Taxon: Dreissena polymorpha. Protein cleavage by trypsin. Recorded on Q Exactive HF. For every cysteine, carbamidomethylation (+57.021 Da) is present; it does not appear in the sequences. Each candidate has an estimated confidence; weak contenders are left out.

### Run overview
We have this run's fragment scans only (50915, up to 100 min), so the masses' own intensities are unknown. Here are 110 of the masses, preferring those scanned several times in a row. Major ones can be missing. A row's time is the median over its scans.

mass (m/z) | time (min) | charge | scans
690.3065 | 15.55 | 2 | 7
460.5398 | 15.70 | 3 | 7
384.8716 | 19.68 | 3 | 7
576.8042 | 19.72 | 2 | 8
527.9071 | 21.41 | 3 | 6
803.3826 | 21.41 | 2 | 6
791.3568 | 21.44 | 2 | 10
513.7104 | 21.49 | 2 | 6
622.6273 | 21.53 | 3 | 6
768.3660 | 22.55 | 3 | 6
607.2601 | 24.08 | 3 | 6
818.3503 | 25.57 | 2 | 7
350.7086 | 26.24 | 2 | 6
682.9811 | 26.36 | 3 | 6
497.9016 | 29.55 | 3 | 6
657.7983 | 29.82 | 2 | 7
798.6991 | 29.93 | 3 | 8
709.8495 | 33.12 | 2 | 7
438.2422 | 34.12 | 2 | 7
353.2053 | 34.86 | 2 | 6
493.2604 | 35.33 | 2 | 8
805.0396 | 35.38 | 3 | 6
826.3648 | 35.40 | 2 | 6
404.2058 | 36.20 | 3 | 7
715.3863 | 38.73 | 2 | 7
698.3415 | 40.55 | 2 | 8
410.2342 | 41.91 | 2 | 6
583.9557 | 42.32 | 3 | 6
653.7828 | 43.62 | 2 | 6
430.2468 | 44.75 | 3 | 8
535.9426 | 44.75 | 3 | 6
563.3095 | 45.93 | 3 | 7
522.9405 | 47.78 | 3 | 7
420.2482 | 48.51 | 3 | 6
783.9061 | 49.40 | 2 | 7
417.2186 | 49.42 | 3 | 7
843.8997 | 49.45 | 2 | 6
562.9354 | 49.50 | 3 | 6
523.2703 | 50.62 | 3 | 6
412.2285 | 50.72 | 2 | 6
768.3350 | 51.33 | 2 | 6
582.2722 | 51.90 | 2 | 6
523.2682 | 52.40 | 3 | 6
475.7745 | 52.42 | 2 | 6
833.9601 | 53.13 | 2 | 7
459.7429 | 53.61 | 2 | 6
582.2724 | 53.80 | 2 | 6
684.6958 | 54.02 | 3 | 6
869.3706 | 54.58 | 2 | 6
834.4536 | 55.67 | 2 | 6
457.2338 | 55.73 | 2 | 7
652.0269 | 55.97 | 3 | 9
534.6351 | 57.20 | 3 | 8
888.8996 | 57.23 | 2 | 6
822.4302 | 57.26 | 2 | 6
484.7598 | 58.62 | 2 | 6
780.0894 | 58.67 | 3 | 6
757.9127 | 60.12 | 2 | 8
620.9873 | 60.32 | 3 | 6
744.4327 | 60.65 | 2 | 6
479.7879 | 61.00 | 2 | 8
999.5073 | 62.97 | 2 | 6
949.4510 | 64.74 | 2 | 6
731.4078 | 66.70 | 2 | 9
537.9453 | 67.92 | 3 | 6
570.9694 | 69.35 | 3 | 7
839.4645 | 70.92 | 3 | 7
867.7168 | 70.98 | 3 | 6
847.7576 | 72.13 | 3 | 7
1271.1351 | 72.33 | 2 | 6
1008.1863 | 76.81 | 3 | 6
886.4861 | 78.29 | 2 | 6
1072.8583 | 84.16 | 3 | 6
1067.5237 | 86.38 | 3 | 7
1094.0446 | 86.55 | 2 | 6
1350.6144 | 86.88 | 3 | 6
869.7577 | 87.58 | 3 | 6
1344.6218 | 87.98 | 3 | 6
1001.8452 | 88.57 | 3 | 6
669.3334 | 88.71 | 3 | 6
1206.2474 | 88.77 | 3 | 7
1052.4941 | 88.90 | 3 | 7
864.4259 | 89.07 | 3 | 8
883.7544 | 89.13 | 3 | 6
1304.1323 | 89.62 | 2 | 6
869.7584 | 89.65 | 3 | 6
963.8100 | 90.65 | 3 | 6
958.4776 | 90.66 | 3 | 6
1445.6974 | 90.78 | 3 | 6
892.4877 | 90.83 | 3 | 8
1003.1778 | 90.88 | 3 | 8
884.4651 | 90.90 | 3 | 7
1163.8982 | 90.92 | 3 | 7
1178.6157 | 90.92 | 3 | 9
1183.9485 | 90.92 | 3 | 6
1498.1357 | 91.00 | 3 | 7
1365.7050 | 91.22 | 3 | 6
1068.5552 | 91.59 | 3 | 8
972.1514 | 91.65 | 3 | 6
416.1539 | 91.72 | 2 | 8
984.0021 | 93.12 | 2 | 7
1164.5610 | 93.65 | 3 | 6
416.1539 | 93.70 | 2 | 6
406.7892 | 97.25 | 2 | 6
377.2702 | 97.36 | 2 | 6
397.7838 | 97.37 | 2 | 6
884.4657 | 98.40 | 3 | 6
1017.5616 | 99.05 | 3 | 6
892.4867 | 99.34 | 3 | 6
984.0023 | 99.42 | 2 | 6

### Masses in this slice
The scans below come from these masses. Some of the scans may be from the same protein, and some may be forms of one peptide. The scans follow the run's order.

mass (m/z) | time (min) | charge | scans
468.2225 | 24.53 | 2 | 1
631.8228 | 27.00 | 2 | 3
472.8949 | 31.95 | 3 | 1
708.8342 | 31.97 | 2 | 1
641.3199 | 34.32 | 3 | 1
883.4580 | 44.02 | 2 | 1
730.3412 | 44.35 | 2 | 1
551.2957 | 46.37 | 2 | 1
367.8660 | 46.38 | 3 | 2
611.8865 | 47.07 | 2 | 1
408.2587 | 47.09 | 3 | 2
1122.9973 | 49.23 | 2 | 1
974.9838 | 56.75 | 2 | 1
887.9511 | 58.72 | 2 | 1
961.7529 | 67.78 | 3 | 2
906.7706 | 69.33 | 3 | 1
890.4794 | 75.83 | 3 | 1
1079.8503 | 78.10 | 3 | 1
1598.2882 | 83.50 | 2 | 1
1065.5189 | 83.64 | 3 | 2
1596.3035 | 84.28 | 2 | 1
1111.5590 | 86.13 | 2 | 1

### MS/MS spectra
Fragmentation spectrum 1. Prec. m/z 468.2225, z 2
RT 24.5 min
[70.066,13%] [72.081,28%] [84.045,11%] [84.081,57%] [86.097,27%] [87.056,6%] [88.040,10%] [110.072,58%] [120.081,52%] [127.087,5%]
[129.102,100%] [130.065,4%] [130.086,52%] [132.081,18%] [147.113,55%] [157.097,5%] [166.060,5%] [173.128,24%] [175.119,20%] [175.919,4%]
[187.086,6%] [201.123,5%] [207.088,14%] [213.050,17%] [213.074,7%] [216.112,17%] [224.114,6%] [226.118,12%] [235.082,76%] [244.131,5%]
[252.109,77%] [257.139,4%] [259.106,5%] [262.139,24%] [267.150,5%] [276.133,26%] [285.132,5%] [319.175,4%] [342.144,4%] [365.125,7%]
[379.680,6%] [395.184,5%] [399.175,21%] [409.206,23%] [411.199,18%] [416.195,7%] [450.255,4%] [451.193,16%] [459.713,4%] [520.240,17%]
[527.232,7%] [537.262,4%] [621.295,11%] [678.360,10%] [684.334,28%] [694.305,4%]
Peaks accounted for: 84.05 immonium Q-17; 84.08 immonium K-17; 87.06 a1; 88.04 immonium D; 110.07 immonium H; 120.08 immonium F; 129.10 y1-18; 130.09 y1-17; 147.11 y1; 224.11 a2; 235.08 b2-17; 244.13 y2-18; 252.11 b2; 257.14 int HF-28; 262.14 y2; 276.13 int FQ; 285.13 int HF; 399.18 b3; 409.21 y3; 411.20 y6^2+; 459.71 precursor-17^2+; 520.24 y4-17; 527.23 b4; 537.26 y4; 684.33 y5
Proposed sequence: NHFQFDK (very strong, 99%)
Protein: Metalloendopeptidase (DPMN_149958, A0A9D4FCS7)

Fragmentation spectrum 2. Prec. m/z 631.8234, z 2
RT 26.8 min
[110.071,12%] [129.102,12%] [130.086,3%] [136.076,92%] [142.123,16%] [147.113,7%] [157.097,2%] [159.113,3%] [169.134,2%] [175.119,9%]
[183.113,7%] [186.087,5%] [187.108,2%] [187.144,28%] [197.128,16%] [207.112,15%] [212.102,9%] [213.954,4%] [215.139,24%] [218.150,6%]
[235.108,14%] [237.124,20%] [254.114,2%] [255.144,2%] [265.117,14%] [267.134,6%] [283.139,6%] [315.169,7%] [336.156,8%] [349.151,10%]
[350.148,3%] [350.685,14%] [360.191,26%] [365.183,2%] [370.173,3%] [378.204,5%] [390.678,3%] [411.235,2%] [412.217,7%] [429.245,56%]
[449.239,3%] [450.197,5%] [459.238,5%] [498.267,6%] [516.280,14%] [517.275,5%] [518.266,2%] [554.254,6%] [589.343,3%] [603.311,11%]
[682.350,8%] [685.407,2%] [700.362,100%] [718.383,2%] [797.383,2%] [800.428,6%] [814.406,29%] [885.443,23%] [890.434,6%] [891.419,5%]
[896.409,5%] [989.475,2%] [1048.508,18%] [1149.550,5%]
Peaks accounted for: 129.10 y1-18; 130.09 y1-17; 136.08 immonium Y; 147.11 y1; 186.09 int AN; 187.14 a2; 197.13 b2-18; 207.11 int YA-28; 212.10 int NP; 215.14 b2; 218.15 y2; 235.11 int YA; 237.12 int TY-28; 265.12 int TY; 283.14 int ANP; 315.17 y3-17; 336.16 int TYA; 349.15 int YAN; 350.69 y7^2+; 360.19 b3-18; 370.17 int ANPS; 378.20 b3; 411.24 y4-18; 412.22 y4-17; 429.25 y4; 449.24 b4; 450.20 int TYAN; 498.27 y5-18; 516.28 y5; 554.25 int PSSPNA; 603.31 y6; 682.35 y7-18; 700.36 y7; 797.38 y8-17; 814.41 y8; 885.44 y9; 1048.51 y10; 1149.55 y11
Proposed sequence: ITYANPSSPNAK (very strong, 99%)
Protein: Metalloendopeptidase (DPMN_149958, A0A9D4FCS7)

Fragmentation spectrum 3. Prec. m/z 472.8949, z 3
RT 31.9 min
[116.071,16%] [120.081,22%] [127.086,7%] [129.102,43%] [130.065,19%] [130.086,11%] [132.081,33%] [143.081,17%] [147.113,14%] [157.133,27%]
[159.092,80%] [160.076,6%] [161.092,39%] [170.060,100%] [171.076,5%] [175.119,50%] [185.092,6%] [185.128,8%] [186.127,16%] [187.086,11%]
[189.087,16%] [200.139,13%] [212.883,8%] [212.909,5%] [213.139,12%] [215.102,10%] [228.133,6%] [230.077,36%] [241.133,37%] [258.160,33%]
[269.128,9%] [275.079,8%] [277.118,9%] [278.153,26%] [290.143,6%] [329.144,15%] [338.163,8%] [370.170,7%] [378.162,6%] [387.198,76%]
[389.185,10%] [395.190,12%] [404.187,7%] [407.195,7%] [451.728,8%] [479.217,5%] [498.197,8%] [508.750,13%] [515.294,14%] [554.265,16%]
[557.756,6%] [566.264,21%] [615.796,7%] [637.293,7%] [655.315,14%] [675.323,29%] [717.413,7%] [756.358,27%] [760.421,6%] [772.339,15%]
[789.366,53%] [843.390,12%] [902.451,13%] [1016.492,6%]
Peaks accounted for: 159.09 immonium W; 175.12 y1; 258.16 a2; 290.14 y2; 329.14 int VDN; 338.16 y5^2+; 370.17 y3-17; 387.20 y3; 395.19 y6^2+; 451.73 y7^2+; 498.20 b4-17; 508.75 y8^2+; 515.29 y4; 557.76 y9-17^2+; 566.26 y9^2+; 615.80 y10^2+; 675.32 y5; 772.34 y6-17; 789.37 y6; 902.45 y7; 1016.49 y8
Proposed sequence: WVDNINCKPDR (very strong, 99%)
Protein: Metalloendopeptidase (DPMN_149958, A0A9D4FCS7)
Likely also present: TSTTFEMK [z=2] - 147.11 y1; 189.09 b2; 278.15 y2; 407.20 y3; 554.27 y4; 655.32 y5; 756.36 y6; 843.39 y7

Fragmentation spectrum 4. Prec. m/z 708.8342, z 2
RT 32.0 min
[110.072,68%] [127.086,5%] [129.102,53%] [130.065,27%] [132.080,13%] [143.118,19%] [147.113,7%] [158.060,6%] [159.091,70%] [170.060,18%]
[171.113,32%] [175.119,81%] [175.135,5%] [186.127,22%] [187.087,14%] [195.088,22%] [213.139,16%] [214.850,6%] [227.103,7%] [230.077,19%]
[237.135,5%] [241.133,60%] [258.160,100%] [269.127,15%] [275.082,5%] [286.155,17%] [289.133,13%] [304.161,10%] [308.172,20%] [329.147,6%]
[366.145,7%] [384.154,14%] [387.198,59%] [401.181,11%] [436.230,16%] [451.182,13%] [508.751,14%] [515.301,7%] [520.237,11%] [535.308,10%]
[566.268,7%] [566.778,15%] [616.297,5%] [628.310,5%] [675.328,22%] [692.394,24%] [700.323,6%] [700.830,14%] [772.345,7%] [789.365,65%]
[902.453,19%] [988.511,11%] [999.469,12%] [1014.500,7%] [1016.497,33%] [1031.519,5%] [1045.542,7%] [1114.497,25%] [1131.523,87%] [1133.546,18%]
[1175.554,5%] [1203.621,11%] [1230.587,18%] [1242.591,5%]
Same neutral mass as scan 3, at another charge and at about the same time. Shared peaks include that scan's y3, y4, y5, y6, y7, y8, y8^2+ and y9^2+.
Peaks accounted for: 159.09 immonium W; 175.12 y1; 230.08 int DN; 258.16 a2; 275.08 int NC; 286.16 b2; 289.13 int CK; 329.15 int VDN; 387.20 y3; 401.18 b3; 508.75 y8^2+; 515.30 y4; 566.27 y9^2+; 628.31 b5; 675.33 y5; 700.32 precursor-17^2+; 772.35 y6-17; 789.37 y6; 902.45 y7; 999.47 y8-17; 1016.50 y8; 1114.50 y9-17; 1131.52 y9; 1230.59 y10
Proposed sequence: WVDNINCKPDR (strong, 90%)
Protein: Metalloendopeptidase (DPMN_149958, A0A9D4FCS7)

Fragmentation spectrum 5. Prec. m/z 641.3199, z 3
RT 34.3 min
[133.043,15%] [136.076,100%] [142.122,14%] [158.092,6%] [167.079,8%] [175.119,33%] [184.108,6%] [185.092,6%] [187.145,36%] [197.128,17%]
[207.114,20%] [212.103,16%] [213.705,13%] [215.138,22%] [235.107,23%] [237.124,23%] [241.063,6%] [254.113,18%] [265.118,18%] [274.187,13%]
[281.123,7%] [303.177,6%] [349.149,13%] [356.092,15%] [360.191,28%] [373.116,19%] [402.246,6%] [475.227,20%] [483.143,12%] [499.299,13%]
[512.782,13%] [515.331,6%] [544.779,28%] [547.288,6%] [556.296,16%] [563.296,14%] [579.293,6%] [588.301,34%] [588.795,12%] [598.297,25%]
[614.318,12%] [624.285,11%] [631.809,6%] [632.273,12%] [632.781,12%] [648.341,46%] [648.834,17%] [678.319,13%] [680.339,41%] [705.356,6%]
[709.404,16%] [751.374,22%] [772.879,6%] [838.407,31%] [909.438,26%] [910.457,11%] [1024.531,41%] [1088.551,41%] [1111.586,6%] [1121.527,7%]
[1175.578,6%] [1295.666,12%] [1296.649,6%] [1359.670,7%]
Against scan 2, the neutral mass is about 659.31 Da heavier. The peaks in common include that scan's b2. Moved by the same mass: scan 2's y4 to 1088.55 (y10 here), y5 to 1175.58 (y11 here).
Peaks accounted for: 136.08 immonium Y; 158.09 y1-17; 167.08 int PS-18; 175.12 y1; 184.11 int NP-28; 185.09 int PS; 187.15 a2; 197.13 b2-18; 207.11 int YA-28; 212.10 int NP; 215.14 b2; 235.11 int YA; 237.12 int TY-28; 265.12 int TY; 303.18 y3; 349.15 int YAN; 360.19 b3-18; 499.30 y5-64; 512.78 y10-64^2+; 544.78 y10^2+; 556.30 y11-64^2+; 563.30 y5; 579.29 y11-18^2+; 588.30 y11^2+; 631.81 y12^2+; 678.32 y6; 680.34 b13^2+; 772.88 y15^2+; 1088.55 y10; 1111.59 y11-64; 1175.58 y11; 1295.67 y13-64; 1359.67 b13
Proposed sequence: ITYANPSSPNAKDM(ox)LGAR (very strong, 99%)
Protein: Metalloendopeptidase (DPMN_149958, A0A9D4FCS7)

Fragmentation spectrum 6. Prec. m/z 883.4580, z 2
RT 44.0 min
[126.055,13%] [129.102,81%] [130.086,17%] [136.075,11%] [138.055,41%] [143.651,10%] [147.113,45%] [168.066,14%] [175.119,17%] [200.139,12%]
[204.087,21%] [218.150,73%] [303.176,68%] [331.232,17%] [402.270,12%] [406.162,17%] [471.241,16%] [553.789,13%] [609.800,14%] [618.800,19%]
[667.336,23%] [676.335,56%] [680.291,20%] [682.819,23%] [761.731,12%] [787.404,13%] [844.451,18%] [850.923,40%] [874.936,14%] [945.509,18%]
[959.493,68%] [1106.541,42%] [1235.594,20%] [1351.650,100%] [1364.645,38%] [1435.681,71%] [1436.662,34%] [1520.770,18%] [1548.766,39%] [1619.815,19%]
Peaks accounted for: 129.10 y1-18; 130.09 y1-17; 147.11 y1; 200.14 y2-18; 218.15 y2; 331.23 y3; 402.27 y4; 406.16 int FEE; 471.24 b10-18^2+; 553.79 b11^2+; 609.80 b12-17^2+; 682.82 b13^2+; 787.40 b8; 874.94 precursor-17^2+; 959.49 b10; 1106.54 b11; 1235.59 b12; 1364.65 b13; 1435.68 b14; 1520.77 a15; 1548.77 b15; 1619.82 b16
Proposed sequence: RISTGGSQTAFEEAIAK (very strong, 99%)
Protein: Aspartyl aminopeptidase (DPMN_074403, A0A9D3YJQ0)

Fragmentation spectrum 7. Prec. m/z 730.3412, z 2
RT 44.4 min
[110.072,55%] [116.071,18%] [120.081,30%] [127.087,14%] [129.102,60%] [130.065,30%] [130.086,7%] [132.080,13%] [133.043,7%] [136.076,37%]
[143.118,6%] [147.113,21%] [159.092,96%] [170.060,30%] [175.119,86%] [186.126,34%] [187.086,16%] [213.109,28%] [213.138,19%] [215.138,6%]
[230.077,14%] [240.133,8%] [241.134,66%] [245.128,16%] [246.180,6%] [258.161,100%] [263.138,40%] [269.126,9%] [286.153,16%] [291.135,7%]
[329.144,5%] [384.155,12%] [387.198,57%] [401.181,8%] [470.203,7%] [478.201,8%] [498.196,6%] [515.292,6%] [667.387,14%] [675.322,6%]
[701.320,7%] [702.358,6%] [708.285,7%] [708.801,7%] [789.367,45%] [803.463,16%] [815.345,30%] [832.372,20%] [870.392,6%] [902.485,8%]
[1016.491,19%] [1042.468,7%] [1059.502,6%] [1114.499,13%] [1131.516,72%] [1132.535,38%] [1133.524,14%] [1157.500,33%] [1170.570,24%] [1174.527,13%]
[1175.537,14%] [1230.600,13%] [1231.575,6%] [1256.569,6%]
Peaks accounted for: nothing assigned
Proposed sequence: unknown

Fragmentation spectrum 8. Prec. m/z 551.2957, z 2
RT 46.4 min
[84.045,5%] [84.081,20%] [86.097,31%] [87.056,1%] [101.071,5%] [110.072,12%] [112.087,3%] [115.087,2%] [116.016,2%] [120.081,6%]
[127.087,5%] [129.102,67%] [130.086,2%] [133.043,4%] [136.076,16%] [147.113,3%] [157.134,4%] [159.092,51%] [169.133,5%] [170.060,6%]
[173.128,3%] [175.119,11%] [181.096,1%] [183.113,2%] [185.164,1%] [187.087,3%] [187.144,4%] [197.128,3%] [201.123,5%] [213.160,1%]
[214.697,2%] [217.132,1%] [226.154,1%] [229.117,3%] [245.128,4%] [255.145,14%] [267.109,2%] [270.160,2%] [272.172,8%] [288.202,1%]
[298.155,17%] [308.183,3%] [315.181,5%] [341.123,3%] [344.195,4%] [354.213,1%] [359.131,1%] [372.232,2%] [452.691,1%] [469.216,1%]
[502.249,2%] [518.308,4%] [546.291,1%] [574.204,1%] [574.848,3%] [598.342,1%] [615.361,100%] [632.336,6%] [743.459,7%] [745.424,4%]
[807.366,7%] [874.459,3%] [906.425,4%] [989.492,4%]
Peaks accounted for: 84.08 immonium K-17; 112.09 immonium R-17; 120.08 immonium F; 159.09 immonium W; 169.13 int VP-28; 175.12 y1; 197.13 int VP; 217.13 int PF-28; 226.15 int KP; 245.13 int PF; 255.15 y2-17; 272.17 y2; 308.18 y5^2+; 315.18 int WK; 341.12 b3-18; 344.20 int PFV; 354.21 y3-17; 359.13 b3; 372.23 y6^2+; 469.22 b4-18; 518.31 y4; 615.36 y5; 743.46 y6
Proposed sequence: GDWKPFVPR (strong, 95%)
Protein: Metalloendopeptidase (DPMN_149958, A0A9D4FCS7)

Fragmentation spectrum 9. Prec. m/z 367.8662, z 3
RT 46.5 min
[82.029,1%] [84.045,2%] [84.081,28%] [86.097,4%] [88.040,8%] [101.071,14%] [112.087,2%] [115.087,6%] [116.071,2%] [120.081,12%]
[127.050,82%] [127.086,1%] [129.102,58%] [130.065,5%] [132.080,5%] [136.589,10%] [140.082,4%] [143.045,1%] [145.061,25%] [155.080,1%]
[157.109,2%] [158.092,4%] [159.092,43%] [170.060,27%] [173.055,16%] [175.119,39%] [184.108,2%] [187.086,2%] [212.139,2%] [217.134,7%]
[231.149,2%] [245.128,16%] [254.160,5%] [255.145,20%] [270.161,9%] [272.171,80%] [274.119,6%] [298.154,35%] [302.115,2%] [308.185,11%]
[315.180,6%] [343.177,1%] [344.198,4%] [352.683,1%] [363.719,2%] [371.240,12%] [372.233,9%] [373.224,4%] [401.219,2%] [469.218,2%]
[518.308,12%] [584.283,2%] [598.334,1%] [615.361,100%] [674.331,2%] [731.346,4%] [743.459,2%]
The same neutral mass as scan 8, at another charge and at about the same time. Recurring here: scan 8's y1, y2, y4, y5, y5^2+, y6 and y6^2+.
Peaks accounted for: 84.08 immonium K-17; 88.04 immonium D; 112.09 immonium R-17; 120.08 immonium F; 136.59 y2^2+; 145.06 a2; 157.11 y1-18; 158.09 y1-17; 159.09 immonium W; 173.06 b2; 175.12 y1; 217.13 int PF-28; 245.13 int PF; 254.16 y2-18; 255.15 y2-17; 272.17 y2; 274.12 int DW-28; 302.12 int DW; 308.19 y5^2+; 315.18 int WK; 344.20 int PFV; 363.72 y6-17^2+; 371.24 y3; 372.23 y6^2+; 373.22 int KPF; 469.22 b4-18; 518.31 y4; 584.28 b5; 598.33 y5-17; 615.36 y5; 731.35 b6; 743.46 y6
Proposed sequence: GDWKPFVPR (very strong, 99%)
Protein: Metalloendopeptidase (DPMN_149958, A0A9D4FCS7)

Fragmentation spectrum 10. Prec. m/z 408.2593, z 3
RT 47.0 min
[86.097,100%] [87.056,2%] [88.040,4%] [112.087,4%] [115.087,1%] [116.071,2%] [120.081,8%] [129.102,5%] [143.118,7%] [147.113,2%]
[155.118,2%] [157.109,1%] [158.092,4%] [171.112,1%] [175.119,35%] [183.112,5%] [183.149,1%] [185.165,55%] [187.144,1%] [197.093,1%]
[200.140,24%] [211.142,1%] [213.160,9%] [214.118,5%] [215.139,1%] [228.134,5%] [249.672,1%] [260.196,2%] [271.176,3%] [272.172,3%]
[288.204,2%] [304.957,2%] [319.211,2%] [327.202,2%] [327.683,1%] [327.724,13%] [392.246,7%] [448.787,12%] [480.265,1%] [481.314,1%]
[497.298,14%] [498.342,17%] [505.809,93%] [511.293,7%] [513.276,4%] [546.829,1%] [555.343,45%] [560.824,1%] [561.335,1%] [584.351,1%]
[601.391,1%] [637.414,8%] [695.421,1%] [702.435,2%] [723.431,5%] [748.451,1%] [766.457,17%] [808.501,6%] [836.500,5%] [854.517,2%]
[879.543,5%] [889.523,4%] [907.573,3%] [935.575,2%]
Peaks accounted for: 86.10 immonium L/I; 87.06 immonium N; 112.09 immonium R-17; 157.11 y1-18; 158.09 y1-17; 175.12 y1; 183.15 int PI-28; 185.17 a2; 200.14 int NI-28; 211.14 int PI; 213.16 b2; 214.12 int VN; 228.13 int NI; 249.67 y4^2+; 271.18 y2-17; 288.20 y2; 319.21 y5-17^2+; 327.20 b3; 327.72 y5^2+; 392.25 y6^2+; 448.79 y7^2+; 481.31 y4-17; 497.30 y8-17^2+; 498.34 y4; 505.81 y8^2+; 513.28 int NIER; 546.83 y9-17^2+; 555.34 y9^2+; 637.41 y5-17; 766.46 y6-17; 879.54 y7-17; 907.57 a8; 935.58 b8
Proposed sequence: LVNIERPILR (very strong, 99%)
Protein: Aspartyl aminopeptidase (DPMN_074403, A0A9D3YJQ0)

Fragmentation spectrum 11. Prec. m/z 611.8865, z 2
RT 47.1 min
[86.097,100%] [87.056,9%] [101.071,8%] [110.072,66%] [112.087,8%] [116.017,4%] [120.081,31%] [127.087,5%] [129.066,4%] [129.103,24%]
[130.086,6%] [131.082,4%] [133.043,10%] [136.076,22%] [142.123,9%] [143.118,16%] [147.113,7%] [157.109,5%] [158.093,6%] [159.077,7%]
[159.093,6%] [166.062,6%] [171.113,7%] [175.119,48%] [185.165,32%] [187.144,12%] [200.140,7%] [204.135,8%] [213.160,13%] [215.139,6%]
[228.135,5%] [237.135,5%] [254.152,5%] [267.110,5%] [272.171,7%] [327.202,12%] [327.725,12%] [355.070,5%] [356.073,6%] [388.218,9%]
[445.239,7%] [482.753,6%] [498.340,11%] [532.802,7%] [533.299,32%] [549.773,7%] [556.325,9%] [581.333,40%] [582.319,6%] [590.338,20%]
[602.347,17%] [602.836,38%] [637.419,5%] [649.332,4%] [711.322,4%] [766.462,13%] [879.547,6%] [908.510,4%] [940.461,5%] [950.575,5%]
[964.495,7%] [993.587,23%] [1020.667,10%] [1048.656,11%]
The same neutral mass as scan 10, at another charge and at about the same time. Recurring here: scan 10's b2, b3, y1, y4 and y5^2+.
Peaks accounted for: 86.10 immonium L/I; 87.06 immonium N; 112.09 immonium R-17; 157.11 y1-18; 158.09 y1-17; 175.12 y1; 185.17 a2; 213.16 b2; 327.20 b3; 327.73 y5^2+; 498.34 y4; 637.42 y5-17; 766.46 y6-17; 879.55 y7-17; 993.59 y8-17; 1048.66 b9
Proposed sequence: LVNIERPILR (very strong, 99%)
Protein: Aspartyl aminopeptidase (DPMN_074403, A0A9D3YJQ0)

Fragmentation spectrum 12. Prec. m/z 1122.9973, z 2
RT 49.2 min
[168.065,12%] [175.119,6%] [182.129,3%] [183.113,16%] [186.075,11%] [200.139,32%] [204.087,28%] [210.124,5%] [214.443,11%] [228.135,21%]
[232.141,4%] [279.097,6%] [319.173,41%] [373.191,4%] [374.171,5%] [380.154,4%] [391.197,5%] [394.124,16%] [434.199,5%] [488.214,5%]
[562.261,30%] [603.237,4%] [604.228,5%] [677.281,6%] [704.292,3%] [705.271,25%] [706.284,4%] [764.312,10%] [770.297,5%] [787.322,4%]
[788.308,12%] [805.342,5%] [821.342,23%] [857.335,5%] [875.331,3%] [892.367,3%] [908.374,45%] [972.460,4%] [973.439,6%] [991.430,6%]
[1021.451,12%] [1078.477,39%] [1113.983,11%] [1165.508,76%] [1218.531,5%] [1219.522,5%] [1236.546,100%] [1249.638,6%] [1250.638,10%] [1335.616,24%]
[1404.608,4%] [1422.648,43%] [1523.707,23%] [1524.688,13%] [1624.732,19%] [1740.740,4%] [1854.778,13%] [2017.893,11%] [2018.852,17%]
Peaks accounted for: 175.12 y1; 200.14 a2; 210.12 b2-18; 228.14 b2; 232.14 y2; 279.10 int YD; 319.17 y3; 373.19 b3-18; 374.17 b3-17; 391.20 b3; 394.12 int YDD; 434.20 y4; 488.21 b4-18; 562.26 y5; 603.24 b5-18; 604.23 b5-17; 677.28 y6; 704.29 b6-18; 705.27 b6-17; 764.31 y7; 805.34 b7-18; 821.34 y8; 892.37 b8-18; 908.37 y9; 991.43 b9-18; 1021.45 y10; 1078.48 y11; 1113.98 precursor-18^2+; 1165.51 y12; 1218.53 y13-18; 1219.52 y13-17; 1236.55 y13; 1335.62 y14; 1422.65 y15; 1523.71 y16; 1624.73 y17; 1854.78 y19
Proposed sequence: QVYDDTTSVASGLSGSDQDSGR (very strong, 99%)
Protein: Metalloendopeptidase (DPMN_149958, A0A9D4FCS7)

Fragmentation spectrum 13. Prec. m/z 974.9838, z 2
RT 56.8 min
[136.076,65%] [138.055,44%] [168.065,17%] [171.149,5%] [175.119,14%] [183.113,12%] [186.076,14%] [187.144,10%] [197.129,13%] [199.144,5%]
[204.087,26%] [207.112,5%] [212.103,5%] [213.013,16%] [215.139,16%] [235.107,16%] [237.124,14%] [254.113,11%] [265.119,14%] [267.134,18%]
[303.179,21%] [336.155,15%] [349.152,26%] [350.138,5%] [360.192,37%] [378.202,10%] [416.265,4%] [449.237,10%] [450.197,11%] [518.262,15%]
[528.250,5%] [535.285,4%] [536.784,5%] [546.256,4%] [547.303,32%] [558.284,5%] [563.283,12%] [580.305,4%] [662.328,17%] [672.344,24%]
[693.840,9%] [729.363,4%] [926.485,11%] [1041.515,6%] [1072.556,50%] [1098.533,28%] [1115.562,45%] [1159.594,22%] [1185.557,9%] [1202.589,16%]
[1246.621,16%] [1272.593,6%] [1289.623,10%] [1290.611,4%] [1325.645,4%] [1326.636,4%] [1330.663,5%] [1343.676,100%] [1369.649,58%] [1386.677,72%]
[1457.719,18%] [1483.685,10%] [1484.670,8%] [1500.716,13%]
Relative to scan 5, this peptide measures about 27.02 Da heavier. Shared peaks include that scan's b2, y1 and y3. Moved by the same mass, divided by the ion's charge: scan 5's y10 to 1115.56, y10^2+ to 558.28, y11 to 1202.59.
Peaks accounted for: 136.08 immonium Y; 175.12 y1; 187.14 a2; 197.13 b2-18; 207.11 int YA-28; 212.10 int NP; 215.14 b2; 235.11 int YA; 237.12 int TY-28; 265.12 int TY; 303.18 y3; 336.16 int TYA; 349.15 int YAN; 360.19 b3-18; 378.20 b3; 416.27 y4; 449.24 b4; 450.20 int TYAN; 535.29 a5; 546.26 b5-17; 547.30 y5; 558.28 y10^2+; 563.28 b5; 662.33 y6; 693.84 y13^2+; 729.36 b7-18; 1098.53 b11-18; 1115.56 y10; 1185.56 y11-17; 1202.59 y11; 1272.59 y12-17; 1289.62 y12; 1369.65 y13-17; 1386.68 y13; 1483.69 y14-17; 1500.72 y14
Proposed sequence: ITYANPSSPNAK(carb)DMLGAR (moderate, 75%)
Protein: Metalloendopeptidase (DPMN_149958, A0A9D4FCS7), if the peptide is right

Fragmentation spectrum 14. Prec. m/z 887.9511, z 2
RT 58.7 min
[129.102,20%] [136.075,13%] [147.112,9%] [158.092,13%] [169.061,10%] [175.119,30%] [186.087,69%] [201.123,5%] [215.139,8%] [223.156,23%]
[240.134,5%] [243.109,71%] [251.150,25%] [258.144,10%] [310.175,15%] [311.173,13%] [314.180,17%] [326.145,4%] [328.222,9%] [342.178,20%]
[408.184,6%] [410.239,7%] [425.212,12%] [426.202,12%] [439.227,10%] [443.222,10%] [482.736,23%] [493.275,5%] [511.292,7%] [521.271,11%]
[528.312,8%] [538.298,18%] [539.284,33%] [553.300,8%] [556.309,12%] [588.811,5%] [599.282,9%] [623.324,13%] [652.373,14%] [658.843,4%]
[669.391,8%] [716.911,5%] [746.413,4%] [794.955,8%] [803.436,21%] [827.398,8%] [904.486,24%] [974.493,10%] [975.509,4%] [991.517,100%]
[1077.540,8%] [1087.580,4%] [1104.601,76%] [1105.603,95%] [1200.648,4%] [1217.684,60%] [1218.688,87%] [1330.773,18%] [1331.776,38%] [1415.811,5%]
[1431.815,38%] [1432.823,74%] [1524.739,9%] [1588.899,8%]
Peaks accounted for: 129.10 y1-18; 136.08 immonium Y; 147.11 y1; 223.16 a2; 251.15 b2; 310.18 y2; 482.74 b8^2+; 539.28 b9^2+; 588.81 b10^2+; 599.28 y5; 623.32 b11-18^2+; 658.84 b12-18^2+; 1077.54 b9; 1524.74 y13
Proposed sequence: HLSFHDVQIVSAMYK (strong, 90%)
Protein: Metalloendopeptidase (DPMN_149958, A0A9D4FCS7)
Likely also present: NAGVTLLISTGTLNKDR [z=2] - 175.12 y1; 186.09 b2; 243.11 b3; 342.18 b4; 443.22 b5; 556.31 b6; 669.39 b7; 746.41 y6; 803.44 y7; 904.49 y8; 991.52 y9; 1104.60 y10; 1217.68 y11; 1330.77 y12; 1431.82 y13

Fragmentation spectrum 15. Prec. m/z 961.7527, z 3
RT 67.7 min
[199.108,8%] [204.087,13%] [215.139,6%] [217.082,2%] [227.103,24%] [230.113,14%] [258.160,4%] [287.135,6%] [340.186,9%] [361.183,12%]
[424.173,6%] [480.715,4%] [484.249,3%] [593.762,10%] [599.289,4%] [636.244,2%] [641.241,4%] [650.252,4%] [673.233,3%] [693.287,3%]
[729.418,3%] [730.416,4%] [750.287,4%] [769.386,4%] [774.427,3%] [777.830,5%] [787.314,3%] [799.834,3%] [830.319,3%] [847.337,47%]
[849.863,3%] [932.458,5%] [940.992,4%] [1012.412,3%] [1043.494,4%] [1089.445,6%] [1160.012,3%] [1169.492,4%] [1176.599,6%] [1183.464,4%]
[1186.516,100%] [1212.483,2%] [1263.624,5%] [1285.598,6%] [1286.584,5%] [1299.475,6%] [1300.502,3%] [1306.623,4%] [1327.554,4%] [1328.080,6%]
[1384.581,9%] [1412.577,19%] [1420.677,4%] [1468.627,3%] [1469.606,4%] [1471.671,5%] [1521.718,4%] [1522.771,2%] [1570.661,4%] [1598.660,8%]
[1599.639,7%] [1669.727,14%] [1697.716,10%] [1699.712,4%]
Peaks accounted for: 199.11 int PE-28; 217.08 int SE; 227.10 int PE; 230.11 b2; 287.14 b3; 340.19 int PEL; 361.18 y3; 424.17 y7^2+; 480.72 y8^2+; 593.76 y10^2+; 636.24 y5; 641.24 b11-18^2+; 650.25 b11^2+; 750.29 y6; 799.83 b13^2+; 830.32 y7-17; 847.34 y7; 1160.01 y19^2+; 1169.49 y10-17; 1186.52 y10; 1285.60 y11; 1299.48 b11; 1327.55 y22^2+; 1384.58 a12; 1412.58 b12; 1471.67 y12; 1570.66 a13; 1598.66 b13; 1669.73 a14; 1697.72 b14
Proposed sequence: TQGYDSECRDSIWVPELPNCDADR (very strong, 99%)
Protein: Metalloendopeptidase (DPMN_149958, A0A9D4FCS7)

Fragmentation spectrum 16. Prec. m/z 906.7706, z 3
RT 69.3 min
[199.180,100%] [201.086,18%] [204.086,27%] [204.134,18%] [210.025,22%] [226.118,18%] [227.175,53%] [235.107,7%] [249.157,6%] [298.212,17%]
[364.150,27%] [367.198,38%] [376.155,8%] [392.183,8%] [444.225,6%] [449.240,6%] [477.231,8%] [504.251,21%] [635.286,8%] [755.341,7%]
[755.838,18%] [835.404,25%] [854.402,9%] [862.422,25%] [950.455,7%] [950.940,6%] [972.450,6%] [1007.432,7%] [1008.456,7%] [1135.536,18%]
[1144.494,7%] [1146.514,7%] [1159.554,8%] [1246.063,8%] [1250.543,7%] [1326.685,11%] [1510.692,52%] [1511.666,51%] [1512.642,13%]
Peaks accounted for: 199.18 a2; 201.09 int AE; 204.13 y2; 227.18 b2; 298.21 b3; 364.15 int AEY; 367.20 y3; 392.18 int YLD; 477.23 int IAEY; 504.25 y4; 635.29 y5; 755.84 y12^2+; 835.40 y7; 950.94 y15^2+; 1008.46 y16^2+; 1135.54 y9; 1146.51 y18^2+; 1250.54 y10; 1510.69 y12
Proposed sequence: LIAEYLDFN(deam)KPYDYHSIMHYGK (strong, 90%)
Protein: Metalloendopeptidase (DPMN_149958, A0A9D4FCS7)

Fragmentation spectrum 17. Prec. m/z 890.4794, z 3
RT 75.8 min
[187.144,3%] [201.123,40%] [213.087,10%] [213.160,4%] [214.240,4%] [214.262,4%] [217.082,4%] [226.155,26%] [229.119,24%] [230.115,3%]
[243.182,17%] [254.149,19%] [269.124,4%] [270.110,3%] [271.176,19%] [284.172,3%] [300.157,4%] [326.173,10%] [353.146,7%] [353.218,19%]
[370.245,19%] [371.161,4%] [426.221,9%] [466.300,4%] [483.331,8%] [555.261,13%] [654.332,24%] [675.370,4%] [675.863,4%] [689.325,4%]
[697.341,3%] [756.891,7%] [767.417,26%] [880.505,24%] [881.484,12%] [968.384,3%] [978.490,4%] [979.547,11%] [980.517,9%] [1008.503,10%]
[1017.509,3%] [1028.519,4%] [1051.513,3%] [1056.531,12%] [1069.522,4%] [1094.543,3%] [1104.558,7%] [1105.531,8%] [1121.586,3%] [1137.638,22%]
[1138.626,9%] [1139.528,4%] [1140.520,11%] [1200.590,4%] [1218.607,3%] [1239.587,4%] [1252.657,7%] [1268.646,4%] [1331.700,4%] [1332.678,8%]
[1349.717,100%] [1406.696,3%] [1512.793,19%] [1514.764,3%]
Peaks accounted for: 201.12 int LS; 213.09 int PD; 213.16 int VL; 229.12 int VE; 230.12 int TQ; 243.18 a2; 254.15 b2-17; 270.11 int PDG; 271.18 b2; 353.22 b3-17; 370.25 b3; 426.22 y3; 466.30 b4-17; 483.33 b4; 555.26 y4; 654.33 y5; 675.37 y12^2+; 756.89 y13^2+; 767.42 y6; 880.51 y7; 1028.52 y19^2+; 1137.64 y10; 1252.66 y11; 1331.70 y12-18; 1332.68 y12-17; 1349.72 y12; 1512.79 y13; 1514.76 b14-18
Proposed sequence: K(carb)VVLMGLSGTQYPDGTVLIVENHR (strong, 85%) or (carb)-KVVLMGLSGTQYPDGTVLIVENHR (very weak, 5%)
The peaks do not settle the modification site.
Protein: Metalloendopeptidase (DPMN_149958, A0A9D4FCS7)

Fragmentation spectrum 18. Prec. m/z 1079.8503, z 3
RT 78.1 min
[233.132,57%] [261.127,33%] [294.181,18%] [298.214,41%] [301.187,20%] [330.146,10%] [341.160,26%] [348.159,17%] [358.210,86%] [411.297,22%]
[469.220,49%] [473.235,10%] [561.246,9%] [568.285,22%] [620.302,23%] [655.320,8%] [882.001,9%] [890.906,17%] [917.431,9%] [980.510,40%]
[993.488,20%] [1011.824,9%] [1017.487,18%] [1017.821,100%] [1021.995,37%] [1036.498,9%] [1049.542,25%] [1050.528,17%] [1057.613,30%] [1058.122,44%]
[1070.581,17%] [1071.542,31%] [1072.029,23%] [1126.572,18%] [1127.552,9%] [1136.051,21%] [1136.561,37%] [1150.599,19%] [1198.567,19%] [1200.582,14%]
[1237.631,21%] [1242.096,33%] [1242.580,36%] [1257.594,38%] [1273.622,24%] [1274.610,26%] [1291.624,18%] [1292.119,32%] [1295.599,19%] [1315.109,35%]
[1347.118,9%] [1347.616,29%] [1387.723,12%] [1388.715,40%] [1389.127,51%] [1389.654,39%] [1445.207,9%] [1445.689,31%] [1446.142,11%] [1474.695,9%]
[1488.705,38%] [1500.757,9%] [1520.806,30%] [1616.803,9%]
Peaks accounted for: 233.13 a2; 261.13 b2; 330.15 b3-18; 348.16 b3; 993.49 y18^2+; 1022.00 y19^2+; 1071.54 y20^2+; 1127.55 y21-17^2+; 1136.05 y21^2+; 1136.56 y21^2+ iso1; 1200.58 y22^2+; 1257.59 y23^2+; 1315.11 y24^2+; 1445.21 y26^2+; 1488.71 y27^2+
Proposed sequence: M(ox)ISLFDNEEVGSESAQGAASSFQEYVLRR via the M+1 peak (strong, 90%)
Protein: Aspartyl aminopeptidase (DPMN_074403, A0A9D3YJQ0)

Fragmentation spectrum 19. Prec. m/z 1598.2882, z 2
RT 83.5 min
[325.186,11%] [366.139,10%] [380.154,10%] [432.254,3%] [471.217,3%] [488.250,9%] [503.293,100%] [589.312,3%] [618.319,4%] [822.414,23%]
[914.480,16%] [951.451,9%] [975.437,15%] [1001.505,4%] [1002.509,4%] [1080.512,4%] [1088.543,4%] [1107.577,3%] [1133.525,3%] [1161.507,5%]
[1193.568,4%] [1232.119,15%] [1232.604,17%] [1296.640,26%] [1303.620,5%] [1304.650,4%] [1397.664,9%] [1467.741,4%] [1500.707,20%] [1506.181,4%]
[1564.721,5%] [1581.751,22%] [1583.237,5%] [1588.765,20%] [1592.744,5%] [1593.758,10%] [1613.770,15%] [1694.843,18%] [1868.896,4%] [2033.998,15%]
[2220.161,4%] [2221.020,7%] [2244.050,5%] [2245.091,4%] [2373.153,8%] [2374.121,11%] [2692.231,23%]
Peaks accounted for: 432.25 y4; 503.29 y5; 618.32 y6; 822.41 y8; 951.45 y9; 975.44 b9; 1080.51 y10; 1133.53 a10; 1161.51 b10; 1193.57 y11; 1232.12 y21^2+; 1296.64 y22^2+; 1303.62 y12-18; 1397.66 y24^2+; 1500.71 b13; 1564.72 y14-17; 1581.75 y14; 1588.77 precursor-18^2+; 1613.77 b14; 1694.84 y15; 2034.00 y18; 2244.05 b19; 2373.15 b20; 2692.23 b23
Proposed sequence: IASESDESRWPLEIPYQIEEGFDASGIR via the M+1 peak (strong, 90%)
Protein: Metalloendopeptidase (DPMN_149958, A0A9D4FCS7)

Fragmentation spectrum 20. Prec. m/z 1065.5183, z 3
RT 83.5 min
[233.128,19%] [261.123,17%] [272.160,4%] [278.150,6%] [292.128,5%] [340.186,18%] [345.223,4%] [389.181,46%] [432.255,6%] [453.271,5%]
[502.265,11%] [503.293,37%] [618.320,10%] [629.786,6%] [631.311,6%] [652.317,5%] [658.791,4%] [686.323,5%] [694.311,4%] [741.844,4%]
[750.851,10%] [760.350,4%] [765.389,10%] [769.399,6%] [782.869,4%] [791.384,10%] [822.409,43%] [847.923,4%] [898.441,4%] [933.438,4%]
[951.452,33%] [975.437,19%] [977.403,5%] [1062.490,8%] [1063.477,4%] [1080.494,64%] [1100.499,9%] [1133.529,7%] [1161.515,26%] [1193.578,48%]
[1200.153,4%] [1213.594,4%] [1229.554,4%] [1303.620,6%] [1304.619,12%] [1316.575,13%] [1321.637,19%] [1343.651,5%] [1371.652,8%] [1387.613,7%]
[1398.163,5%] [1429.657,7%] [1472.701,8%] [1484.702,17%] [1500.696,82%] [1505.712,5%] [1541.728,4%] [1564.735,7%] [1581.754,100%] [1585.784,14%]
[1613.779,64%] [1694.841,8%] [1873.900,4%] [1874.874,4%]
Peaks accounted for: 233.13 int PY-28; 261.12 int PY; 272.16 b3; 292.13 int YQ; 340.19 int PLE; 345.22 y3; 389.18 int PYQ; 432.26 y4; 453.27 int PLEI; 502.27 int IPYQ; 503.29 y5; 618.32 y6; 629.79 b11^2+; 631.31 int PYQIE; 652.32 y12-18^2+; 686.32 b12^2+; 741.84 b13-18^2+; 750.85 b13^2+; 760.35 int PYQIEE; 765.39 y7; 782.87 y14-17^2+; 791.38 y14^2+; 822.41 y8; 847.92 y15^2+; 933.44 y9-18; 951.45 y9; 975.44 b9; 1062.49 y10-18; 1063.48 y10-17; 1080.49 y10; 1161.52 b10; 1193.58 y11; 1303.62 y12-18; 1304.62 y12-17; 1321.64 y12; 1343.65 a12; 1371.65 b12; 1472.70 a13; 1484.70 y13; 1500.70 b13; 1505.71 y26^2+; 1564.74 y14-17; 1581.75 y14; 1585.78 a14; 1613.78 b14; 1694.84 y15; 1873.90 b16
Proposed sequence: IASESDESRWPLEIPYQIEEGFDASGIR (very strong, 99%)
Protein: Metalloendopeptidase (DPMN_149958, A0A9D4FCS7)

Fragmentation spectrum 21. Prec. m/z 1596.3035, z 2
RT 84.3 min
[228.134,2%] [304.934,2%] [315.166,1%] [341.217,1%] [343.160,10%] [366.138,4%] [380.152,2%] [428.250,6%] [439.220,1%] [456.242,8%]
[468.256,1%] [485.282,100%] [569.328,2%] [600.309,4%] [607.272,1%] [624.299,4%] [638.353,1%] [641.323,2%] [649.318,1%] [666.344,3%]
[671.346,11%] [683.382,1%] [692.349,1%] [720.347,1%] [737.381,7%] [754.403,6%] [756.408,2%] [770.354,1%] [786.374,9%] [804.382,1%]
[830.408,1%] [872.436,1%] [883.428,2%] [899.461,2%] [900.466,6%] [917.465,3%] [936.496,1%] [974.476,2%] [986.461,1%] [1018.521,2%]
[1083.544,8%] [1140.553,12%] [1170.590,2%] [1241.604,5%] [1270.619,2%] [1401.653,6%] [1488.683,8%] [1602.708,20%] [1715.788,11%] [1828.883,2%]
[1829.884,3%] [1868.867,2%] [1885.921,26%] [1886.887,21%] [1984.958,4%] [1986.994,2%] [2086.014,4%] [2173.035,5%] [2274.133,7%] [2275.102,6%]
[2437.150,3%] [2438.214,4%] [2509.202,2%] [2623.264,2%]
Peaks accounted for: 228.13 int NL; 315.17 a3; 341.22 int NLL; 343.16 b3; 428.25 a4; 439.22 b4-17; 456.24 b4; 468.26 y4-17; 485.28 y4; 569.33 b5; 600.31 y5; 666.34 b6-17; 671.35 y6; 683.38 b6; 737.38 b7-17; 754.40 b7; 786.37 y7; 899.46 y8; 900.47 y8 iso1; 917.47 b8; 1018.52 b9; 1083.54 y10; 1140.55 y11; 1241.60 y12; 1401.65 y13; 1488.68 y14; 1602.71 y15; 1715.79 y16; 1828.88 y17; 1829.88 y17 iso1; 1868.87 y18-17; 1885.92 y18; 1984.96 y19; 2086.01 y20; 2173.04 y21; 2274.13 y22; 2275.10 b22-17; 2437.15 y23
Proposed sequence: LDNLLNAYTSTVGLINSCTGPSLDADPNVR via the M+1 peak (strong, 90%)
Protein: Aspartyl aminopeptidase (DPMN_074403, A0A9D3YJQ0)

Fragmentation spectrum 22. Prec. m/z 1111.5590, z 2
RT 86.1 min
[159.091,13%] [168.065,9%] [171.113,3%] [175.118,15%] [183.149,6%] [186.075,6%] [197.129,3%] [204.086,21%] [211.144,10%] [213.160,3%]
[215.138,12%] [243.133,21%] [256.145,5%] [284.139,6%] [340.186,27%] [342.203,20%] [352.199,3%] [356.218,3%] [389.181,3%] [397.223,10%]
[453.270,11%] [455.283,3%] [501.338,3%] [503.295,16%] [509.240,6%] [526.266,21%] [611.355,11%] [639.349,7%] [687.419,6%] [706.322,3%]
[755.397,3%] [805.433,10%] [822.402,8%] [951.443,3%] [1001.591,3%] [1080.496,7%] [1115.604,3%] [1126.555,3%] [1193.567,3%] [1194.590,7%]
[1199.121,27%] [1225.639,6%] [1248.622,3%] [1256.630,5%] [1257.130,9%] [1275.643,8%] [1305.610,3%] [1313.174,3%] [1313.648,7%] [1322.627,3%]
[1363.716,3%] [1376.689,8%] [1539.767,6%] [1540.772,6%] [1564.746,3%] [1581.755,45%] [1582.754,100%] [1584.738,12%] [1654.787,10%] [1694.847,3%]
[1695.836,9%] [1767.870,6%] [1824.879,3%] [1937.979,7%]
Peaks accounted for: 159.09 immonium W; 175.12 y1; 256.15 a2; 284.14 b2; 340.19 int PLE; 356.22 int LEI; 389.18 int PYQ; 397.22 b3; 453.27 int PLEI; 503.30 y5; 526.27 b4; 611.36 a5; 639.35 b5; 822.40 y8; 951.44 y9; 1080.50 y10; 1193.57 y11; 1581.76 y14; 1582.75 y14 iso1; 1694.85 y15
Proposed sequence: WPLEIPYQIEEGFDASGIR via the M+2 peak (strong, 95%)
Protein: Metalloendopeptidase (DPMN_149958, A0A9D4FCS7)

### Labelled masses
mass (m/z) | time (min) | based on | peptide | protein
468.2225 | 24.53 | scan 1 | NHFQFDK | Metalloendopeptidase (A0A9D4FCS7)
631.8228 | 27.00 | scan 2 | ITYANPSSPNAK | Metalloendopeptidase (A0A9D4FCS7)
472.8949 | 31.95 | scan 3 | WVDNINCKPDR | Metalloendopeptidase (A0A9D4FCS7)
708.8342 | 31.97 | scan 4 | WVDNINCKPDR | Metalloendopeptidase (A0A9D4FCS7)
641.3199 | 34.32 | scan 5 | ITYANPSSPNAKDM(ox)LGAR | Metalloendopeptidase (A0A9D4FCS7)
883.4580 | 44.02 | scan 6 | RISTGGSQTAFEEAIAK | Aspartyl aminopeptidase (A0A9D3YJQ0)
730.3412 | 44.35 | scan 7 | unlabelled | -
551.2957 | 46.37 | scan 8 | GDWKPFVPR | Metalloendopeptidase (A0A9D4FCS7)
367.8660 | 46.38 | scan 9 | GDWKPFVPR | Metalloendopeptidase (A0A9D4FCS7)
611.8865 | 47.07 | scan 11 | LVNIERPILR | Aspartyl aminopeptidase (A0A9D3YJQ0)
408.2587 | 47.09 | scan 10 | LVNIERPILR | Aspartyl aminopeptidase (A0A9D3YJQ0)
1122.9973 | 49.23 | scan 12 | QVYDDTTSVASGLSGSDQDSGR | Metalloendopeptidase (A0A9D4FCS7)
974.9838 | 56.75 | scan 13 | ITYANPSSPNAK(carb)DMLGAR (uncertain) | Metalloendopeptidase (A0A9D4FCS7), if the peptide is right
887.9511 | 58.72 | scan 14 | HLSFHDVQIVSAMYK | Metalloendopeptidase (A0A9D4FCS7)
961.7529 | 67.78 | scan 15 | TQGYDSECRDSIWVPELPNCDADR | Metalloendopeptidase (A0A9D4FCS7)
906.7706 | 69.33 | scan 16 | LIAEYLDFN(deam)KPYDYHSIMHYGK | Metalloendopeptidase (A0A9D4FCS7)
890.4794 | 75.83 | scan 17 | K(carb)VVLMGLSGTQYPDGTVLIVENHR (site uncertain) | Metalloendopeptidase (A0A9D4FCS7)
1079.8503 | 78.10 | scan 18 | M(ox)ISLFDNEEVGSESAQGAASSFQEYVLRR via the M+1 peak | Aspartyl aminopeptidase (A0A9D3YJQ0)
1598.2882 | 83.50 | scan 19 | IASESDESRWPLEIPYQIEEGFDASGIR via the M+1 peak | Metalloendopeptidase (A0A9D4FCS7)
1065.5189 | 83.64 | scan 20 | IASESDESRWPLEIPYQIEEGFDASGIR | Metalloendopeptidase (A0A9D4FCS7)
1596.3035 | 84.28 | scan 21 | LDNLLNAYTSTVGLINSCTGPSLDADPNVR via the M+1 peak | Aspartyl aminopeptidase (A0A9D3YJQ0)
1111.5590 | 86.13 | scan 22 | WPLEIPYQIEEGFDASGIR via the M+2 peak | Metalloendopeptidase (A0A9D4FCS7)

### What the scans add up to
- Scans 1, 2, 3, 4, 5, 8, 9, 12, 14, 15, 16, 17, 19, 20 and 22: 12 peptides of Metalloendopeptidase (DPMN_149958, A0A9D4FCS7). These scans cover residues 764-785, 855-882, 977-1005, 1033-1047, 1107-1130, 1146-1156, 1198-1221, 1402-1410 and 1604-1621 of its 1632 residues. Scan 13 may belong here too.
- Scans 6, 10, 11, 18 and 21: 4 peptides of Aspartyl aminopeptidase (DPMN_074403, A0A9D3YJQ0). These scans cover residues 145-154 and 261-335 of its 470 residues.